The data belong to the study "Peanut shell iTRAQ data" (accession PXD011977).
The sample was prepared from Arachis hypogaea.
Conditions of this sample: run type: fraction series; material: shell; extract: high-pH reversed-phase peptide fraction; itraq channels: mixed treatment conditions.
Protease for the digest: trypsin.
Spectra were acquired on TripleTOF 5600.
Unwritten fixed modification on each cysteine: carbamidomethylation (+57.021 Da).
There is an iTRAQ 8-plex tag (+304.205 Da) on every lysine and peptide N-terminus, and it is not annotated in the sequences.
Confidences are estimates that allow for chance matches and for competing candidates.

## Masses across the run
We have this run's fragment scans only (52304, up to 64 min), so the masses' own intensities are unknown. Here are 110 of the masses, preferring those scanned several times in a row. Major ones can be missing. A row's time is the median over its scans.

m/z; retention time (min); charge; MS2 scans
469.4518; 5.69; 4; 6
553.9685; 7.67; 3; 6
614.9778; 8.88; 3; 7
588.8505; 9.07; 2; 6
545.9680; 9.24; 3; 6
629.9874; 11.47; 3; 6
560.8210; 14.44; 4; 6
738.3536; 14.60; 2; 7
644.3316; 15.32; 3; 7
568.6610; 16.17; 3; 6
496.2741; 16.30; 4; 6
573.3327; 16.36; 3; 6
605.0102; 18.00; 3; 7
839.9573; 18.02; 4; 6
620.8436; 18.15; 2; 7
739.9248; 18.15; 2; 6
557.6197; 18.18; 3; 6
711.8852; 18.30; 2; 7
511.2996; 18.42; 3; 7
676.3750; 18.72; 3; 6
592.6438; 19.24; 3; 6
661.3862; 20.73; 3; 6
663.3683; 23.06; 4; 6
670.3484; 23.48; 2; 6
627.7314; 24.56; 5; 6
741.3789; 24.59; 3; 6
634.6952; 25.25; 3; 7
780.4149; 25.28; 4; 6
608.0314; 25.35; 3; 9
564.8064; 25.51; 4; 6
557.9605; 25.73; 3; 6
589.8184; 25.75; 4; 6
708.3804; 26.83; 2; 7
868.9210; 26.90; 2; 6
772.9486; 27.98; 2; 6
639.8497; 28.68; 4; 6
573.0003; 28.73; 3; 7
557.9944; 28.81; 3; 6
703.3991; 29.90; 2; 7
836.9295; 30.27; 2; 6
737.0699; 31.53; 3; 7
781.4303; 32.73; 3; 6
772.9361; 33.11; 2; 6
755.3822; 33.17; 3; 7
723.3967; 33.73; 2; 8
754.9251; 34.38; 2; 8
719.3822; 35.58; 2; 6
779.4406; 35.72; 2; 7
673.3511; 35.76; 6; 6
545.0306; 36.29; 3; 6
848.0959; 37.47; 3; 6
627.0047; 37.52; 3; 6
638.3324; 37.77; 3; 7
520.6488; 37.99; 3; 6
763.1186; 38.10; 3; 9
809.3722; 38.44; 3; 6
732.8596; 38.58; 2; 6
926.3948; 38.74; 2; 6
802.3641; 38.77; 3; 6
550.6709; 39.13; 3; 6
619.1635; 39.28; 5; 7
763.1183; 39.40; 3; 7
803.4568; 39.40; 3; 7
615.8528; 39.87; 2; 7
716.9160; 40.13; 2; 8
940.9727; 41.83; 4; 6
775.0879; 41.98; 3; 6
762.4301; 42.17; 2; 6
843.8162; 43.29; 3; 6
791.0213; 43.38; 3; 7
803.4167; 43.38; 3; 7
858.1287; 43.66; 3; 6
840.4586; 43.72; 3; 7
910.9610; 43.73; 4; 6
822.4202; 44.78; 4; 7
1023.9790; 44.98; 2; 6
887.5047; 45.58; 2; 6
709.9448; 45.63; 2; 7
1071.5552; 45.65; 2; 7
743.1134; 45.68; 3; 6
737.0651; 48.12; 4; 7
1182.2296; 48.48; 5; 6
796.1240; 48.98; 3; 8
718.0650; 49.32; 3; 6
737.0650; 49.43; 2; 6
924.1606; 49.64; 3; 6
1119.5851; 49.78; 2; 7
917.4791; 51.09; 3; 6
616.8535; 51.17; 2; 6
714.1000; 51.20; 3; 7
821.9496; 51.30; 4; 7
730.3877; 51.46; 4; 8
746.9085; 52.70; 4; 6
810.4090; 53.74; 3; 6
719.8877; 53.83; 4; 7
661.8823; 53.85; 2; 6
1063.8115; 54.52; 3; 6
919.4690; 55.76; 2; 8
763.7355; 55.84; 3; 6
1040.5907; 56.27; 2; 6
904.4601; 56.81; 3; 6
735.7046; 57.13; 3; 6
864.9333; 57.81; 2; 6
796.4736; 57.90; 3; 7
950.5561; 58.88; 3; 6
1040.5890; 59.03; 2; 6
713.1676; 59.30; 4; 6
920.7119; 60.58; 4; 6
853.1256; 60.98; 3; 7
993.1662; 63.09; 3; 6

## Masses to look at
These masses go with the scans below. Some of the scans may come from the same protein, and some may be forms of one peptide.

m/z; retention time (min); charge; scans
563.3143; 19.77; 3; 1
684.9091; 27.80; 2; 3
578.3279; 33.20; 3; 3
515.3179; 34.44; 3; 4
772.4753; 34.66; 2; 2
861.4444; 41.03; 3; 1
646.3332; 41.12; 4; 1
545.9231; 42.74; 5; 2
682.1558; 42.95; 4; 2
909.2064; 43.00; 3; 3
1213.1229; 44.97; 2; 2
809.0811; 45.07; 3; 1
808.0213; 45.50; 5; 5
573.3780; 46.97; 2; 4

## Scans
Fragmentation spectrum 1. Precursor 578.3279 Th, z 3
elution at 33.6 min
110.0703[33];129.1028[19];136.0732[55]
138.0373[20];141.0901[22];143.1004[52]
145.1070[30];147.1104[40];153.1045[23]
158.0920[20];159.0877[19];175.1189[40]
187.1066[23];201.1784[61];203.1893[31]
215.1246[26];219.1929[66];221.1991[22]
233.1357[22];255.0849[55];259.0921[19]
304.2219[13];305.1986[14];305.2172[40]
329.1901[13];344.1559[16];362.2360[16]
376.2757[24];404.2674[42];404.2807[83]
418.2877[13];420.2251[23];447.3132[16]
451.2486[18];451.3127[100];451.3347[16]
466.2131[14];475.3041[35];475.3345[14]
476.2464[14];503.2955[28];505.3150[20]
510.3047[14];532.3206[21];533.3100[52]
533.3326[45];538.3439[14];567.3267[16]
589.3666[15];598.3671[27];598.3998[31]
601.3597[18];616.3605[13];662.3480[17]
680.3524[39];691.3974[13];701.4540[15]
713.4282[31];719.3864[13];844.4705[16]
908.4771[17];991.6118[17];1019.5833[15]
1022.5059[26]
Peak annotations:
y1	451.3127
b1	404.2807
b2	533.3326
b3	680.3524
b5	908.4771
b6	1022.5059
b3-CH4SO	616.3605
b3-H2O	662.3480
b5-CH4SO	844.4705
Top hit: VEM[+15.9949]IDNLFK (near certain)
Source protein: Protein argonaute (Ahy_A07g031552, A0A445C479)

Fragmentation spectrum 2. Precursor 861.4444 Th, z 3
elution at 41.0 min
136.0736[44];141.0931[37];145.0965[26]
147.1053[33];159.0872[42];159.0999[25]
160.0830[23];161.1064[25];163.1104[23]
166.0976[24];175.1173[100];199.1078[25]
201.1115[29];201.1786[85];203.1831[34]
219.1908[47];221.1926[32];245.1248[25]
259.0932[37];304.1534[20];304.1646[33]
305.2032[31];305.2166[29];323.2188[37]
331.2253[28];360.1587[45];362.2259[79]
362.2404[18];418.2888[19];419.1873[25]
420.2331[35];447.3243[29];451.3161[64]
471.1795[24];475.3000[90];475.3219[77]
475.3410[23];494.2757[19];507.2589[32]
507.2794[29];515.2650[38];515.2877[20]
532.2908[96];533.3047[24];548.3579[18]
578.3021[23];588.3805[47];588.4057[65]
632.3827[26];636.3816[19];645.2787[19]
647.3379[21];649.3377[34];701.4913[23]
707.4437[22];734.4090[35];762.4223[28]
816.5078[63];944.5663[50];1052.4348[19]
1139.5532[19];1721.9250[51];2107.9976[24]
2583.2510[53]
Peak annotations:
y1	175.1173
y2	331.2253
y4	532.2908
y17	2107.9976
b1	362.2404
b2	475.3219
b3	588.4057
b4	701.4913
b5	816.5078
b6	944.5663
y4-NH3	515.2650
a2	447.3243
int. PFD	360.1587
Top hit: GIIIDQPFDVFEEQN[+0.9840]SNRR (toss-up); alternatively GIIIDQPFDVFEEQNSNRR via the M+1 peak (long shot)
Source protein: Protein argonaute (Ahy_A07g031552, A0A445C479)

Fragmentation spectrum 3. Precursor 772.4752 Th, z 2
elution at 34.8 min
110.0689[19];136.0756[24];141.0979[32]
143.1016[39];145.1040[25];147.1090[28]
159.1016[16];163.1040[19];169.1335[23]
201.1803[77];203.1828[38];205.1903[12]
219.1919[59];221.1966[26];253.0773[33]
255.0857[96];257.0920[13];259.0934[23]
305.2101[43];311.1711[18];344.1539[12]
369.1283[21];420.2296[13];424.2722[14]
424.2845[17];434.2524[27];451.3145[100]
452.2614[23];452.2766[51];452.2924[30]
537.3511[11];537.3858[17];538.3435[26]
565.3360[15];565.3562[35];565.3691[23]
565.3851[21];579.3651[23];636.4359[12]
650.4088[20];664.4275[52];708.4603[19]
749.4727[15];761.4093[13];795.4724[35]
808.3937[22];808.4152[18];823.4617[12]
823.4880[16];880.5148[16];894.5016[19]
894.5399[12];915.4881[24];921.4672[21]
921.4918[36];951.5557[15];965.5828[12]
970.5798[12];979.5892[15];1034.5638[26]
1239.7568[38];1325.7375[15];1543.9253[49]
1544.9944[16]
Peak annotations:
y1	451.3145
y2	579.3651
y3	650.4088
y4	749.4727
y5	880.5148
y6	979.5892
b1	452.2766
b2	565.3691
b3	664.4275
b4	795.4724
b5	894.5399
b6	965.5828
a1	424.2845
a3	636.4359
intact tag	305.2101
Top hit: FLVMVAQK (near certain)
Source protein: Protein argonaute (Ahy_A07g031552, A0A445C479)

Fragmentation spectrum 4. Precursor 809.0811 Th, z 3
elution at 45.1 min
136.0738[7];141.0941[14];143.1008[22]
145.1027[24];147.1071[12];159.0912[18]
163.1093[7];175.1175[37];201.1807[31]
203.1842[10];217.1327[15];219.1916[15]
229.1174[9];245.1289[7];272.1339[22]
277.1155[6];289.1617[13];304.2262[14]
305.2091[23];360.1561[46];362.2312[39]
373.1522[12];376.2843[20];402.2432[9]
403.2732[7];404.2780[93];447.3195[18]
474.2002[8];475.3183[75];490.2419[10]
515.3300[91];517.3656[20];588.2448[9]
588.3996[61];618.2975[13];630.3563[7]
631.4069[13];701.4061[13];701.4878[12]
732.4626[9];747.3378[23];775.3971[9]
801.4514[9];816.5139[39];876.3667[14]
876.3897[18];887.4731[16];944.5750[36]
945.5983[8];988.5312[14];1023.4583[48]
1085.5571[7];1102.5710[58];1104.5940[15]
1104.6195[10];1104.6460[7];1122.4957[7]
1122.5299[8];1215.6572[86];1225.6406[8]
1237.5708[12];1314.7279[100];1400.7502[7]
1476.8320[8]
Peak annotations:
y1	175.1175
y2	289.1617
y4	490.2419
y5	618.2975
y6	747.3378
y7	876.3897
y8	1023.4583
y9	1122.5299
b1	362.2312
b2	475.3183
b3	588.3996
b4	701.4878
b5	816.5139
b6	944.5750
y2-NH3	272.1339
a2	447.3195
int. PFD	360.1561
Top hit: GIIIDQPFDVFEEQNSNR (near certain)
Source protein: Protein argonaute (Ahy_A07g031552, A0A445C479)
Probable co-eluting peptide: VINTWADIINR, 2+, precursor 809.96. Ions: y3 402.2432, y4 515.3300, b2 517.3656, y5 630.3563, b3 631.4069, y7 887.4731, y9 1102.5710, b7 1104.5940, y10 1215.6572

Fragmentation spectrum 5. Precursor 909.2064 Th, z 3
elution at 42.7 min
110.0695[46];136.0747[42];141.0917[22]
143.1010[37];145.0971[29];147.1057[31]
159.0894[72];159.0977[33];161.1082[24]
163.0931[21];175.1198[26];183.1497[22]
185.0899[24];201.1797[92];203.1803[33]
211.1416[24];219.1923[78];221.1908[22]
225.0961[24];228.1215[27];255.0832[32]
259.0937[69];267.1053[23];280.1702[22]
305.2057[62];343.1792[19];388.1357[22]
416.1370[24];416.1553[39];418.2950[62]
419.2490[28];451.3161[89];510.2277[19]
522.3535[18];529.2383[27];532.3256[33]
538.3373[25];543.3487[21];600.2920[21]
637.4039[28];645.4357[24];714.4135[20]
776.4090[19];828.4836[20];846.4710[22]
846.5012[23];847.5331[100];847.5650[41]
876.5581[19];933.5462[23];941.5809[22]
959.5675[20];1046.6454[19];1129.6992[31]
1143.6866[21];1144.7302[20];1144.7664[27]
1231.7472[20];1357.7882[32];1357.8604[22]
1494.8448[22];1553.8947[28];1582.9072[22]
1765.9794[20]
Peak annotations:
y1	451.3161
y5	847.5650
y8	1144.7302
y9	1231.7472
b1	418.2950
b4	645.4357
b6	846.5012
b7	959.5675
b9	1129.6992
b11	1357.7882
b12	1494.8448
b15	1765.9794
b6-H2O	828.4836
b7-H2O	941.5809
imm. H	110.0695
Top hit: LGGLNSLLGVEHSPSIPIVSK (near certain)
Source protein: Protein argonaute (Ahy_A07g031552, A0A445C479)

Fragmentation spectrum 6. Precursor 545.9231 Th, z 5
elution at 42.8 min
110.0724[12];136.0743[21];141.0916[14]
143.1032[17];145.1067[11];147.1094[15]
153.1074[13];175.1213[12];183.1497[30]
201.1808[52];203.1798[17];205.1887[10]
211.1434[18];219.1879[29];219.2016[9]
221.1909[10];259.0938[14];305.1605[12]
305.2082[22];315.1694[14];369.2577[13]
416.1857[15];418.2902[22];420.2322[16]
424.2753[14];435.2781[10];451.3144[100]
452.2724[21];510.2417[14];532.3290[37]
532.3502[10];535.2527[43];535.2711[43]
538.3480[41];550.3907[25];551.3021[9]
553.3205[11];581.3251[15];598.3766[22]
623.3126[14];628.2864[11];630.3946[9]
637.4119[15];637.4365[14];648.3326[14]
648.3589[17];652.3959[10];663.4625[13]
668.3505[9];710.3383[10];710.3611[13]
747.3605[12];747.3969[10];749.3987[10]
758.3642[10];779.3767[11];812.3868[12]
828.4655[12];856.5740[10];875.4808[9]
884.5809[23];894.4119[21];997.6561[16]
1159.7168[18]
Peak annotations:
y1	451.3144
y2	538.3480
y3	637.4119
y5^2+	424.2753
b1	418.2902
b3	532.3502
y14-NH3^2+	875.4808
b6-H2O	828.4655
imm. H	110.0724
intact tag	305.2082
Top hit: LGGLNSLLGVEHSPSIPIVSK (very likely)
Source protein: Protein argonaute (Ahy_A07g031552, A0A445C479)

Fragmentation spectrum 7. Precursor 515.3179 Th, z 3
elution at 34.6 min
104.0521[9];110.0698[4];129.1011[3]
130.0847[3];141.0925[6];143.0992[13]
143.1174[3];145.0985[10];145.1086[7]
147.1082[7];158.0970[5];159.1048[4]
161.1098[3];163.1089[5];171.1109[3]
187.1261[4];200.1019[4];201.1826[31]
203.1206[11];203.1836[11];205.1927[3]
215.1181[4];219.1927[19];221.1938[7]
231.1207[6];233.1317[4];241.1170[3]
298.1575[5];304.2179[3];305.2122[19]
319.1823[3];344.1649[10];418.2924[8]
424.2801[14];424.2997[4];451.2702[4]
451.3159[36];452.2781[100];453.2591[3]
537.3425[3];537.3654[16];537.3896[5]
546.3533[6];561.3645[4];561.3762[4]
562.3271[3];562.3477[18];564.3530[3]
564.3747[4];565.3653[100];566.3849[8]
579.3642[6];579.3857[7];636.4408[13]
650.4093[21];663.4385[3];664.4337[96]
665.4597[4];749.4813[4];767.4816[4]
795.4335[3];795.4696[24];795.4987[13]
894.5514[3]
Same neutral mass as scan 3, at another charge and at about the same time. Recurring here: scan 3's b1, b2, b3, b4, b5, y1, y3 and y4.
Peak annotations:
y1	451.3159
y2	579.3857
y3	650.4093
y4	749.4813
b1	452.2781
b2	565.3653
b3	664.4337
b4	795.4696
b5	894.5514
y2-H2O	561.3645
y2-NH3	562.3477
a1	424.2801
a2	537.3654
a3	636.4408
a4	767.4816
int. VA-CO	143.1174
int. VA	171.1109
int. AQ	200.1019
imm. M	104.0521
intact tag	305.2122
Top hit: FLVMVAQK (near certain)
Source protein: Protein argonaute (Ahy_A07g031552, A0A445C479)

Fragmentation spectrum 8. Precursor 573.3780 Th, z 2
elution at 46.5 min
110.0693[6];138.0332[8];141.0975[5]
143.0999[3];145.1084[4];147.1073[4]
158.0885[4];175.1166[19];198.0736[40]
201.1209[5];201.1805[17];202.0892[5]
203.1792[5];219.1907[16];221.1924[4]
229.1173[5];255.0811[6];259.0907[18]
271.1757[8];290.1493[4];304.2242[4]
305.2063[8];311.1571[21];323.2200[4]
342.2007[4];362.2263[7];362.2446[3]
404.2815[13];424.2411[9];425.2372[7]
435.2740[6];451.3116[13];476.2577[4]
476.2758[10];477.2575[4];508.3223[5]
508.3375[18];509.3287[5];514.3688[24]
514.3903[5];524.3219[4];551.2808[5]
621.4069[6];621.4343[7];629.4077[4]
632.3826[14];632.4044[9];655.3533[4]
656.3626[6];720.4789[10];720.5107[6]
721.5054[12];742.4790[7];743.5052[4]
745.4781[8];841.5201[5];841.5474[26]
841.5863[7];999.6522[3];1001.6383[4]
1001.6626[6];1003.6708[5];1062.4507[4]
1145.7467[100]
Peak annotations:
y1	175.1166
y4	514.3688
y5	629.4077
y6	742.4790
b1	404.2815
b3	632.3826
b4	745.4781
y2-NH3	271.1757
precursor	1145.7467
Top hit: VLDIILR (likely); alternatively VLDILLR (long shot)
Leucine and isoleucine cannot be told apart here.
Source protein: Protein argonaute (Ahy_A07g031552, A0A445C479)

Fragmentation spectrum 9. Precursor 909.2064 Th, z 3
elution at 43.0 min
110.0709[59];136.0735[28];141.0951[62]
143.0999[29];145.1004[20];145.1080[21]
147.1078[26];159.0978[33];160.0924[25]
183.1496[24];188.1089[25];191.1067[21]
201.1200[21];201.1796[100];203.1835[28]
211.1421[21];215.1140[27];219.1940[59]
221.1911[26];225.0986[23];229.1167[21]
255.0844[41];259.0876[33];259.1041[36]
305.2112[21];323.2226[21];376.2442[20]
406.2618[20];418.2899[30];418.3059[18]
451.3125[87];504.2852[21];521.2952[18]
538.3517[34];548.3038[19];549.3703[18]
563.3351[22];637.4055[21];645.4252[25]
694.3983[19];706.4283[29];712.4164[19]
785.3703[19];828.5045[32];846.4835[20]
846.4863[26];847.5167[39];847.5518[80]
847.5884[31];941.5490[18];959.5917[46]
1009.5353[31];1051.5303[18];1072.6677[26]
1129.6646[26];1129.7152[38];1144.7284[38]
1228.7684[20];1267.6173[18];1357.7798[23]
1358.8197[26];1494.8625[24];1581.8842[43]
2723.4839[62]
Same precursor as scan 5 and at about the same time. The peaks in common include scan 5's b1, b4, b6, b11, b12, y1, y5 and y8.
Peak annotations:
y1	451.3125
y2	538.3517
y5	847.5518
y8	1144.7284
b1	418.2899
b4	645.4252
b6	846.4863
b7	959.5917
b8	1072.6677
b10	1228.7684
b11	1357.7798
b12	1494.8625
b13	1581.8842
b6-H2O	828.5045
imm. H	110.0709
intact tag	305.2112
Top hit: LGGLNSLLGVEHSPSIPIVSK (near certain)
Source protein: Protein argonaute (Ahy_A07g031552, A0A445C479)

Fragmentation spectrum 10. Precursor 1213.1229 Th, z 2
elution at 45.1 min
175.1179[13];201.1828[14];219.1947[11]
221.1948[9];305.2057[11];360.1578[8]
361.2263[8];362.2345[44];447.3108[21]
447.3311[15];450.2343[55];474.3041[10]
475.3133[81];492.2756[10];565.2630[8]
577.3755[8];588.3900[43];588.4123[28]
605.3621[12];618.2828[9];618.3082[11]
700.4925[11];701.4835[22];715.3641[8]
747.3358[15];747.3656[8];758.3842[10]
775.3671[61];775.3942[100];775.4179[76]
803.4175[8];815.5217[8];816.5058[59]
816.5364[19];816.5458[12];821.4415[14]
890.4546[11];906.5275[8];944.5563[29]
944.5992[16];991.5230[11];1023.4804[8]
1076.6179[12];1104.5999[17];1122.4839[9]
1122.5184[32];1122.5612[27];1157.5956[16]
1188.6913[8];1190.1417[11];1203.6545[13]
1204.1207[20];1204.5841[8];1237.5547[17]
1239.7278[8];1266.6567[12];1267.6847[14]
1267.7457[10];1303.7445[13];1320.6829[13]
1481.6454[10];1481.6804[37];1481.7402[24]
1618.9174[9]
Same neutral mass as scan 4, in a different charge state and at about the same time. The peaks in common include scan 4's b2, b3, b4, b5, b6, y1, y6 and y9.
Peak annotations:
y1	175.1179
y6	747.3358
y9	1122.5184
y10	1237.5547
y12	1481.6804
b1	362.2345
b2	475.3133
b3	588.4123
b4	701.4835
b5	816.5058
b6	944.5563
b8	1188.6913
b9	1303.7445
y17-H2O^2+	1023.4804
a2	447.3311
precursor-H2O^2+	1204.1207
precursor-NH3^2+	1204.5841
int. PFD	360.1578
Top hit: GIIIDQPFDVFEEQNSNR (near certain)
Source protein: Protein argonaute (Ahy_A07g031552, A0A445C479)

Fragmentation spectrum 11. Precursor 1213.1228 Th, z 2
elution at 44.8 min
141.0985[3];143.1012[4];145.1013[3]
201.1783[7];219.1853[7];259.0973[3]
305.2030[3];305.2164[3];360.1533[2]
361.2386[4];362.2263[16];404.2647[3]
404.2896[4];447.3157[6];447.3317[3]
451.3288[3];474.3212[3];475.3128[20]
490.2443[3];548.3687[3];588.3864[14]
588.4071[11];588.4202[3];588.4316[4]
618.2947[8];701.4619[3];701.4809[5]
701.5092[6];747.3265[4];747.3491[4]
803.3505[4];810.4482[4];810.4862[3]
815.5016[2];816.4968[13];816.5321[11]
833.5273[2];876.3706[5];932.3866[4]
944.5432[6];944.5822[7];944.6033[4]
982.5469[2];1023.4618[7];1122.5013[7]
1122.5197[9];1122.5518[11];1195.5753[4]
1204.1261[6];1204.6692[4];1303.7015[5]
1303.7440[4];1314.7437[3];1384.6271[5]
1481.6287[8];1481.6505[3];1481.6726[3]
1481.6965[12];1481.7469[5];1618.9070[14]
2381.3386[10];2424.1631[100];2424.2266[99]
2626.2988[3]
The same precursor as scan 10 and at about the same time. Recurring here: that scan's b2, b3, b4, y6, y9 and y12.
Peak annotations:
y4	490.2443
y5	618.2947
y6	747.3491
y7	876.3706
y8	1023.4618
y9	1122.5197
y11	1384.6271
y12	1481.6726
b2	475.3128
b3	588.4071
b4	701.4809
b6	944.5822
b9	1303.7015
a2	447.3157
precursor-H2O^2+	1204.1261
intact tag	305.2164
Top hit: GIIIDQPFDVFEEQNSNR (near certain)
Source protein: Protein argonaute (Ahy_A07g031552, A0A445C479)

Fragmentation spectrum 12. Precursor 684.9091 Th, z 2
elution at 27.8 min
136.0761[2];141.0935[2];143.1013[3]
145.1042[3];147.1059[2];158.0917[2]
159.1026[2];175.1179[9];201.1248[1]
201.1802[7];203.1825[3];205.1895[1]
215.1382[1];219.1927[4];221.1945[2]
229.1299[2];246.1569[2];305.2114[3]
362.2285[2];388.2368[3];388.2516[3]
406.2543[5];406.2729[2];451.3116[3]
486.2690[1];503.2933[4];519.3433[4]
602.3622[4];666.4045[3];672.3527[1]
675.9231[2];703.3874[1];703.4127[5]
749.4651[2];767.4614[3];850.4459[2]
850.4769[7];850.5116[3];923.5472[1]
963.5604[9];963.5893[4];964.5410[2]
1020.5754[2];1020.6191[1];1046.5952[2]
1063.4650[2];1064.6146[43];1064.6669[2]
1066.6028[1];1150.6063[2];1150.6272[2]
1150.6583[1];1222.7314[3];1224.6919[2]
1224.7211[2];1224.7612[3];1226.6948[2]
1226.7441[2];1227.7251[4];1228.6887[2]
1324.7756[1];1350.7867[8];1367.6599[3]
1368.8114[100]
Peak annotations:
y1	175.1179
y2	246.1569
y5	503.2933
y6	602.3622
y7	703.4127
y8	850.4769
y9	963.5604
b1	406.2543
b2	519.3433
b3	666.4045
b4	767.4614
b6	923.5472
y1-NH3	158.0917
y2-NH3	229.1299
y5-NH3	486.2690
precursor	1368.8114
intact tag	305.2114
Top hit: TLFTVGSLAR (near certain)
Source protein: Protein argonaute (Ahy_A07g031552, A0A445C479)

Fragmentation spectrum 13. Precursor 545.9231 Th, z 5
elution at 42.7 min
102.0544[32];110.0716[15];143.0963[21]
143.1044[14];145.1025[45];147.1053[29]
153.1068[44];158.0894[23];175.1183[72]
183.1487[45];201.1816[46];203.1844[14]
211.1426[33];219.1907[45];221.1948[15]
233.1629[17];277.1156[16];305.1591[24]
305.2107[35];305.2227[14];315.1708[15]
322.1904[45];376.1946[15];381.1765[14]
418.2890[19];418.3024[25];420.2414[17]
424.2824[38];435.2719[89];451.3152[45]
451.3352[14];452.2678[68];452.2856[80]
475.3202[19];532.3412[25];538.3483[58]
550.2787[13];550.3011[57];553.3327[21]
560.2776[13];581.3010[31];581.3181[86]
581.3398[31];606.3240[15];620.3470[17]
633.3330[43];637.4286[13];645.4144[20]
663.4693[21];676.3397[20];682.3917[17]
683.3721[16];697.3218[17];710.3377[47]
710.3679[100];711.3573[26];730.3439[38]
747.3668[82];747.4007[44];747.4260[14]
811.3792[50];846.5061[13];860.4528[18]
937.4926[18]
Same precursor as scan 6 and at about the same time. Recurring here: that scan's b3, y1, y2 and y5^2+.
Peak annotations:
y1	451.3152
y2	538.3483
y3	637.4286
y5^2+	424.2824
b1	418.3024
b2	475.3202
b3	532.3412
b4	645.4144
b6	846.5061
imm. E	102.0544
imm. H	110.0716
Top hit: LGGLNSLLGVEHSPSIPIVSK (very likely)
Source protein: Protein argonaute (Ahy_A07g031552, A0A445C479)

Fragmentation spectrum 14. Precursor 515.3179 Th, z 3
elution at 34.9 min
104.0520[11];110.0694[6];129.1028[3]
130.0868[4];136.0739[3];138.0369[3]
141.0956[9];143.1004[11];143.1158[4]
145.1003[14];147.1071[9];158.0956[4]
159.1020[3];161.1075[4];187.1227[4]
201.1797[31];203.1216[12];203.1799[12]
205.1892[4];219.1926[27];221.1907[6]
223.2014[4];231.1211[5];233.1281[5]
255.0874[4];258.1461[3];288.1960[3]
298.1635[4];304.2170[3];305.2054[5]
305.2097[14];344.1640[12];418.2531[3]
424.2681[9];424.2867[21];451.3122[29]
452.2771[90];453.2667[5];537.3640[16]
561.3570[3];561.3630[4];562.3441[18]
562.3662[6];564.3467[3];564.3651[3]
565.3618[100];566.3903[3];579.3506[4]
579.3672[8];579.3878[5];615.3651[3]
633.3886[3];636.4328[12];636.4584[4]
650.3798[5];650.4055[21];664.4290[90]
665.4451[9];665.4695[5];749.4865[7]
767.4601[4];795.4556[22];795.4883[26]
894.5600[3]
Same precursor as scan 7 and at about the same time. Recurring here: that scan's b1, b2, b3, b4, b5, y1, y3 and y4.
Peak annotations:
y1	451.3122
y2	579.3672
y3	650.4055
y4	749.4865
b1	452.2771
b2	565.3618
b3	664.4290
b4	795.4883
b5	894.5600
y2-H2O	561.3630
y2-NH3	562.3441
y3-NH3	633.3886
a1	424.2867
a2	537.3640
a3	636.4328
imm. M	104.0520
intact tag	305.2097
Top hit: FLVMVAQK (near certain)
Source protein: Protein argonaute (Ahy_A07g031552, A0A445C479)

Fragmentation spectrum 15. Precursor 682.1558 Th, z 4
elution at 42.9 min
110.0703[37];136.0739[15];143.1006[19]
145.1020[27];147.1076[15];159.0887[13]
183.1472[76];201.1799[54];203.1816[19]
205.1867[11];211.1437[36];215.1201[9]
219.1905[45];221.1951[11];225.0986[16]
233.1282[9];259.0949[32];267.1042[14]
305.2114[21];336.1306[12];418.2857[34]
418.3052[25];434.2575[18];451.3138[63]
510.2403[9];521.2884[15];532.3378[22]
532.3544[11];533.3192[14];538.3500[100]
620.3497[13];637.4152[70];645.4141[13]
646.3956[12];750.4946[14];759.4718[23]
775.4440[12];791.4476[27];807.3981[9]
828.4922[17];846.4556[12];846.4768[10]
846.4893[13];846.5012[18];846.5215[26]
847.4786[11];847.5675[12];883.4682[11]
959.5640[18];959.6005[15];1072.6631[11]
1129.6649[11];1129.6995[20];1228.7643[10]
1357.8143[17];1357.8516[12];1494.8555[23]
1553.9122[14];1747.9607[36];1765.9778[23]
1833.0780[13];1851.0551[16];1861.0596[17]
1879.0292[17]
Same neutral mass as scan 5, in a different charge state and at about the same time. Shared peaks include that scan's b6, b9, b11, b12, b15, y1 and y5.
Peak annotations:
y1	451.3138
y2	538.3500
y3	637.4152
y4	750.4946
y5	847.5675
b3	532.3378
b4	645.4141
b5	759.4718
b6	846.5012
b7	959.6005
b8	1072.6631
b9	1129.6995
b10	1228.7643
b11	1357.8143
b12	1494.8555
b13^2+	791.4476
b15	1765.9778
b16	1879.0292
b6-H2O	828.4922
b15-H2O	1747.9607
b16-H2O	1861.0596
a16	1851.0551
int. IP-CO	183.1472
int. IP	211.1437
int. HS	225.0986
imm. H	110.0703
intact tag	305.2114
Top hit: LGGLNSLLGVEHSPSIPIVSK (near certain)
Source protein: Protein argonaute (Ahy_A07g031552, A0A445C479)

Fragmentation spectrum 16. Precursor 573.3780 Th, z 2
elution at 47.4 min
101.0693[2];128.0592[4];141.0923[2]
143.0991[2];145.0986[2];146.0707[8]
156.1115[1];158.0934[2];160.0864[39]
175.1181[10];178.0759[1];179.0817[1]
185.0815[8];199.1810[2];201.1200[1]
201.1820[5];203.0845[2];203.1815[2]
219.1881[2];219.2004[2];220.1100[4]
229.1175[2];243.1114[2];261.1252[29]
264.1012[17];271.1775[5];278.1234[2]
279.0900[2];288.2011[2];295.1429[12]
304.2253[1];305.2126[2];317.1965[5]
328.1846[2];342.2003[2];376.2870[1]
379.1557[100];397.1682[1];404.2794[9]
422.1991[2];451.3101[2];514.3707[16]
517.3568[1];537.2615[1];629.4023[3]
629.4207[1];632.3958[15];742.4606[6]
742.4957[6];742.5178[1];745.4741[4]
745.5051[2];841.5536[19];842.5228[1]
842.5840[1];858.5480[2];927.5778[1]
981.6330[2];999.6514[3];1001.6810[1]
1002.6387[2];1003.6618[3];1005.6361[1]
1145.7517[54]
Peak annotations:
y1	175.1181
y2	288.2011
y4	514.3707
y5	629.4023
y6	742.4957
b1	404.2794
b2	517.3568
b3	632.3958
b4	745.4741
b5	858.5480
y1-NH3	158.0934
y2-NH3	271.1775
a1	376.2870
precursor	1145.7517
intact tag	305.2126
Top hit: VLDIILR (likely); alternatively VLDILLR (long shot)
Leucine and isoleucine cannot be told apart here.
Source protein: Protein argonaute (Ahy_A07g031552, A0A445C479)

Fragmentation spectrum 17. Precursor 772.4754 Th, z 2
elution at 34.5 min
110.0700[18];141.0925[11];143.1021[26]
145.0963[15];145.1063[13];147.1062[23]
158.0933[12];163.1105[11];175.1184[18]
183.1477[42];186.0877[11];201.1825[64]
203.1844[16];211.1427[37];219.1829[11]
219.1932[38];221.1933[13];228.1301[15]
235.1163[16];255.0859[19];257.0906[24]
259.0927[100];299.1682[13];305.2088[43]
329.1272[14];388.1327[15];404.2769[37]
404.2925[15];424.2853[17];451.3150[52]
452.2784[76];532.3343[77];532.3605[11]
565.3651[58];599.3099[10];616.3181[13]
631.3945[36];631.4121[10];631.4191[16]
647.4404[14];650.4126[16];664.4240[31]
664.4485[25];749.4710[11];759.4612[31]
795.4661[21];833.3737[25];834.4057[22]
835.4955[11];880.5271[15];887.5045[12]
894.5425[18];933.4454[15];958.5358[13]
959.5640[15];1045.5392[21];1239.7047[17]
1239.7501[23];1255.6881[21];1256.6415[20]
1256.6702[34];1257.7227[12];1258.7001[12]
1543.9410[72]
The same precursor as scan 3 and at about the same time. The peaks in common include that scan's b2, b3, b4, b5, y1, y3, y4 and y5.
Peak annotations:
y1	451.3150
y3	650.4126
y4	749.4710
y5	880.5271
b1	452.2784
b2	565.3651
b3	664.4240
b4	795.4661
b5	894.5425
a1	424.2853
precursor	1543.9410
intact tag	305.2088
Top hit: FLVMVAQK (near certain)
Source protein: Protein argonaute (Ahy_A07g031552, A0A445C479)

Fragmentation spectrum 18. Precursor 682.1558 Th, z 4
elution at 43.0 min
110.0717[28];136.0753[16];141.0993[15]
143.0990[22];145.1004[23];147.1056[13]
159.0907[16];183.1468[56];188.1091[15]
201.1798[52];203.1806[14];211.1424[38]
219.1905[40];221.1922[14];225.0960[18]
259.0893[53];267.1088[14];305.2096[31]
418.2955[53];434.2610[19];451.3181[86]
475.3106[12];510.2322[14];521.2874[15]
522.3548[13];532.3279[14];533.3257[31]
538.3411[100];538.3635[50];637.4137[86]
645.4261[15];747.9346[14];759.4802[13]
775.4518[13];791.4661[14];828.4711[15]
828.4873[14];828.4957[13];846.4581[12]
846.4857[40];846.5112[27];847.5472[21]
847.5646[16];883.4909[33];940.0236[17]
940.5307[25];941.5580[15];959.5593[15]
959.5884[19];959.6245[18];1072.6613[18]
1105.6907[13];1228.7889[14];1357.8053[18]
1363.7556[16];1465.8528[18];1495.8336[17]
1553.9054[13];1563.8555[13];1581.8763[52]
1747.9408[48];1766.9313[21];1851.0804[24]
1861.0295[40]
Same precursor as scan 15 and at about the same time. Recurring here: scan 15's b5, b6, b7, b8, b11, y1, y2 and y3.
Peak annotations:
y1	451.3181
y2	538.3411
y3	637.4137
y5	847.5472
b1	418.2955
b2	475.3106
b4	645.4261
b5	759.4802
b6	846.5112
b7	959.5884
b8	1072.6613
b11	1357.8053
b12^2+	747.9346
b13	1581.8763
b15^2+	883.4909
b16^2+	940.0236
b6-H2O	828.4873
b7-H2O	941.5580
b13-H2O	1563.8555
b15-H2O	1747.9408
b16-H2O	1861.0295
int. IP	211.1424
int. HS	225.0960
int. EH	267.1088
imm. H	110.0717
intact tag	305.2096
b16^2+ 13C	940.5307
Top hit: LGGLNSLLGVEHSPSIPIVSK (near certain)
Source protein: Protein argonaute (Ahy_A07g031552, A0A445C479)

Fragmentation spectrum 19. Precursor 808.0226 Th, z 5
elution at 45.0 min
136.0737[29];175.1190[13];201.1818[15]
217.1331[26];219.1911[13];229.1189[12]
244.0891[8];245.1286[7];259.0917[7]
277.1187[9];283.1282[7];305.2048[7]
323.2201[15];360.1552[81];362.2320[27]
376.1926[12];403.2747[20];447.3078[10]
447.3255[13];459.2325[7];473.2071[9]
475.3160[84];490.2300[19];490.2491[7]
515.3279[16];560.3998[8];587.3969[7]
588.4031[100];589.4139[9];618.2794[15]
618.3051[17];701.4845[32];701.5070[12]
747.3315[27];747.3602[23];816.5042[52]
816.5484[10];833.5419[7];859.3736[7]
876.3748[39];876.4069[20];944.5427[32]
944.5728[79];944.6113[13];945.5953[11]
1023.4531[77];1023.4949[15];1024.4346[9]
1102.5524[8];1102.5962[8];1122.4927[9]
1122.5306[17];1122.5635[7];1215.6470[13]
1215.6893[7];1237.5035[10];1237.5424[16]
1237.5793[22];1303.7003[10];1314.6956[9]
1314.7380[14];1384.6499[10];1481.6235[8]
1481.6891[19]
Against scan 10, this peptide measures about 1610.85 Da heavier. Shared peaks include that scan's y1, y6, y9, y10 and y12.
Peak annotations:
y1	175.1190
y3	376.1926
y4	490.2300
y5	618.3051
y6	747.3315
y7	876.3748
y8	1023.4531
y9	1122.5306
y10	1237.5424
y12	1481.6891
y4-NH3	473.2071
y17-H2O^2+	1023.4949
int. PFD	360.1552
Top hit: DLIKCGGMKGIIIDQPFDVFEEQNSNR (very likely)
Source protein: Protein argonaute (Ahy_A07g031552, A0A445C479)

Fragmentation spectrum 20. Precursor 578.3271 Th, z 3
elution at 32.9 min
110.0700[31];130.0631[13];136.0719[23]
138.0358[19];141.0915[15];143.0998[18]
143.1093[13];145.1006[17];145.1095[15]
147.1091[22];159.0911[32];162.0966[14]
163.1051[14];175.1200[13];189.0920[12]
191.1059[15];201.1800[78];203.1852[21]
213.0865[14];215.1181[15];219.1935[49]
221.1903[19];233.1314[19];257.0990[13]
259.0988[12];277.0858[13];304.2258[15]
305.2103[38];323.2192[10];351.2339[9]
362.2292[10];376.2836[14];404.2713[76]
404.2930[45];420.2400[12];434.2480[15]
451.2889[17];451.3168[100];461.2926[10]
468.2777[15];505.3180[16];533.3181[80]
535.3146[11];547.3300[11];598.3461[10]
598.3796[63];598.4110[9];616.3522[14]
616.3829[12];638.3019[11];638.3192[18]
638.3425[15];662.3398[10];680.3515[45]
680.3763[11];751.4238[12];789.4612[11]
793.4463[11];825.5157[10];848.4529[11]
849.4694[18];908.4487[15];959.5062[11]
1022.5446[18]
The same precursor as scan 1. Shared peaks include scan 1's b1, b3 and y1.
Peak annotations:
y1	451.3168
y2	598.3796
y4	825.5157
b1	404.2713
b2	533.3181
b3	680.3515
b4	793.4463
b5	908.4487
b3-CH4SO	616.3522
b3-H2O	662.3398
a1	376.2836
a2	505.3180
intact tag	305.2103
Top hit: VEM[+15.9949]IDNLFK (near certain)
Source protein: Protein argonaute (Ahy_A07g031552, A0A445C479)

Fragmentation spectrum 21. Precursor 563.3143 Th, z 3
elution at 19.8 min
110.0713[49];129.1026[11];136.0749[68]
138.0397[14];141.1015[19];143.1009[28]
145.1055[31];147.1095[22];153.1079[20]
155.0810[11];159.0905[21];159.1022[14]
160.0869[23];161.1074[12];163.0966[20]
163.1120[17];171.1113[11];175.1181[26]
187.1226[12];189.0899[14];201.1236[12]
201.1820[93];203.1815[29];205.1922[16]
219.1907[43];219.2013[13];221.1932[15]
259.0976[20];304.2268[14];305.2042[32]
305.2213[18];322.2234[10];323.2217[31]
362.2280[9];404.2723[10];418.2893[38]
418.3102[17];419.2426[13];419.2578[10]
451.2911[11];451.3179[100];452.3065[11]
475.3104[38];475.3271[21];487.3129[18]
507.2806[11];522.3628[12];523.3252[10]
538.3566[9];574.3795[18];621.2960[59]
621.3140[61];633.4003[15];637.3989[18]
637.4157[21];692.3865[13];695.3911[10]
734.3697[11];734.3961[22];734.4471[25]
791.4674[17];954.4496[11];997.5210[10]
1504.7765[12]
Peak annotations:
y1	451.3179
y2	637.3989
y3	734.4471
y4	791.4674
b1	419.2578
b3	621.3140
b4	734.3961
imm. Y	136.0749
imm. W	159.0905
Top hit: NSDLYGPWK (very likely); alternatively NSDIYGPWK (long shot)
Leucine and isoleucine cannot be told apart here.
Source protein: Protein argonaute (Ahy_A07g031552, A0A445C479)

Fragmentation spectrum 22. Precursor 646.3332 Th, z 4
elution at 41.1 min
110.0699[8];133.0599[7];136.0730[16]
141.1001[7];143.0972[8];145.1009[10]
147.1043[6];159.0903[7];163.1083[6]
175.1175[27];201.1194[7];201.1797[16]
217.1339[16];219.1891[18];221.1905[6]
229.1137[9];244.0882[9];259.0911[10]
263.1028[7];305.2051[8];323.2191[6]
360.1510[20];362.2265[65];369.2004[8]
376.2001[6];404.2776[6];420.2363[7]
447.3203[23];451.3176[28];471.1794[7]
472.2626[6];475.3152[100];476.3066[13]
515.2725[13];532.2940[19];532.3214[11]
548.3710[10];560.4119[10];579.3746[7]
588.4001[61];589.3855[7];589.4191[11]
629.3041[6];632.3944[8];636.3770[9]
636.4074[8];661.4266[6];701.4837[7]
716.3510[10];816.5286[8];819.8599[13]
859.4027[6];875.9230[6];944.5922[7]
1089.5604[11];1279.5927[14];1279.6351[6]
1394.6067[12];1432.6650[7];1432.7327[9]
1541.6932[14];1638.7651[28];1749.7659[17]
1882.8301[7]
Compared with scan 10, this peptide measures about 157.07 Da heavier. Shared peaks include that scan's b2, b3, b4 and y1. Shifted by that mass: scan 10's y9 to 1279.5927 (y10 here), y10 to 1394.6067 (y11 here), y12 to 1638.7651 (y13 here).
Peak annotations:
y1	175.1175
y4	532.2940
y10	1279.5927
y11	1394.6067
y12	1541.6932
y13	1638.7651
b2	475.3152
b3	588.4001
b4	701.4837
y4-NH3	515.2725
y5-H2O	629.3041
y14-NH3	1749.7659
a2	447.3203
a3	560.4119
int. EE	259.0911
int. FD	263.1028
int. PFD	360.1510
Top hit: GIIIDQPFDVFEEQN[+0.9840]SNRR (toss-up); alternatively GIIIDQPFDVFEEQ[+0.9840]NSNRR (long shot)
The doubt is over which residue is modified.
Source protein: Protein argonaute (Ahy_A07g031552, A0A445C479)

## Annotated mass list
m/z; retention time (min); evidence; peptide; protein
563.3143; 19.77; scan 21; NSDLYGPWK; Protein argonaute (A0A445C479)
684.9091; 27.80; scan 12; TLFTVGSLAR; Protein argonaute (A0A445C479)
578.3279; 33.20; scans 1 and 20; VEM[+15.9949]IDNLFK; Protein argonaute (A0A445C479)
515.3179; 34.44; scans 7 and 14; FLVMVAQK; Protein argonaute (A0A445C479)
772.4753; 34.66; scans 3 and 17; FLVMVAQK; Protein argonaute (A0A445C479)
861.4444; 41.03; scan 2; GIIIDQPFDVFEEQN[+0.9840]SNRR (modification uncertain); Protein argonaute (A0A445C479)
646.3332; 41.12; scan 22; GIIIDQPFDVFEEQN[+0.9840]SNRR (site uncertain); Protein argonaute (A0A445C479)
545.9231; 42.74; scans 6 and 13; LGGLNSLLGVEHSPSIPIVSK; Protein argonaute (A0A445C479)
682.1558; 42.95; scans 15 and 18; LGGLNSLLGVEHSPSIPIVSK; Protein argonaute (A0A445C479)
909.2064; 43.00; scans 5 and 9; LGGLNSLLGVEHSPSIPIVSK; Protein argonaute (A0A445C479)
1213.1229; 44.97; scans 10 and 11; GIIIDQPFDVFEEQNSNR; Protein argonaute (A0A445C479)
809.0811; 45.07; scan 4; GIIIDQPFDVFEEQNSNR; Protein argonaute (A0A445C479)
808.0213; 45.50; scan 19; DLIKCGGMKGIIIDQPFDVFEEQNSNR; Protein argonaute (A0A445C479)
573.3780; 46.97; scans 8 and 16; VLDIILR (I or L uncertain); Protein argonaute (A0A445C479)

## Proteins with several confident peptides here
- Scans 1, 2, 3, 4, 5, 6, 7, 8, 9, 10, 11, 12, 13, 14, 15, 16, 17, 18, 19, 20, 21 and 22: 9 peptides of Protein argonaute (Ahy_A07g031552, A0A445C479). These scans cover residues 124-133, 212-218, 513-540, 574-582, 617-637, 686-694 and 762-769 of its 911 residues.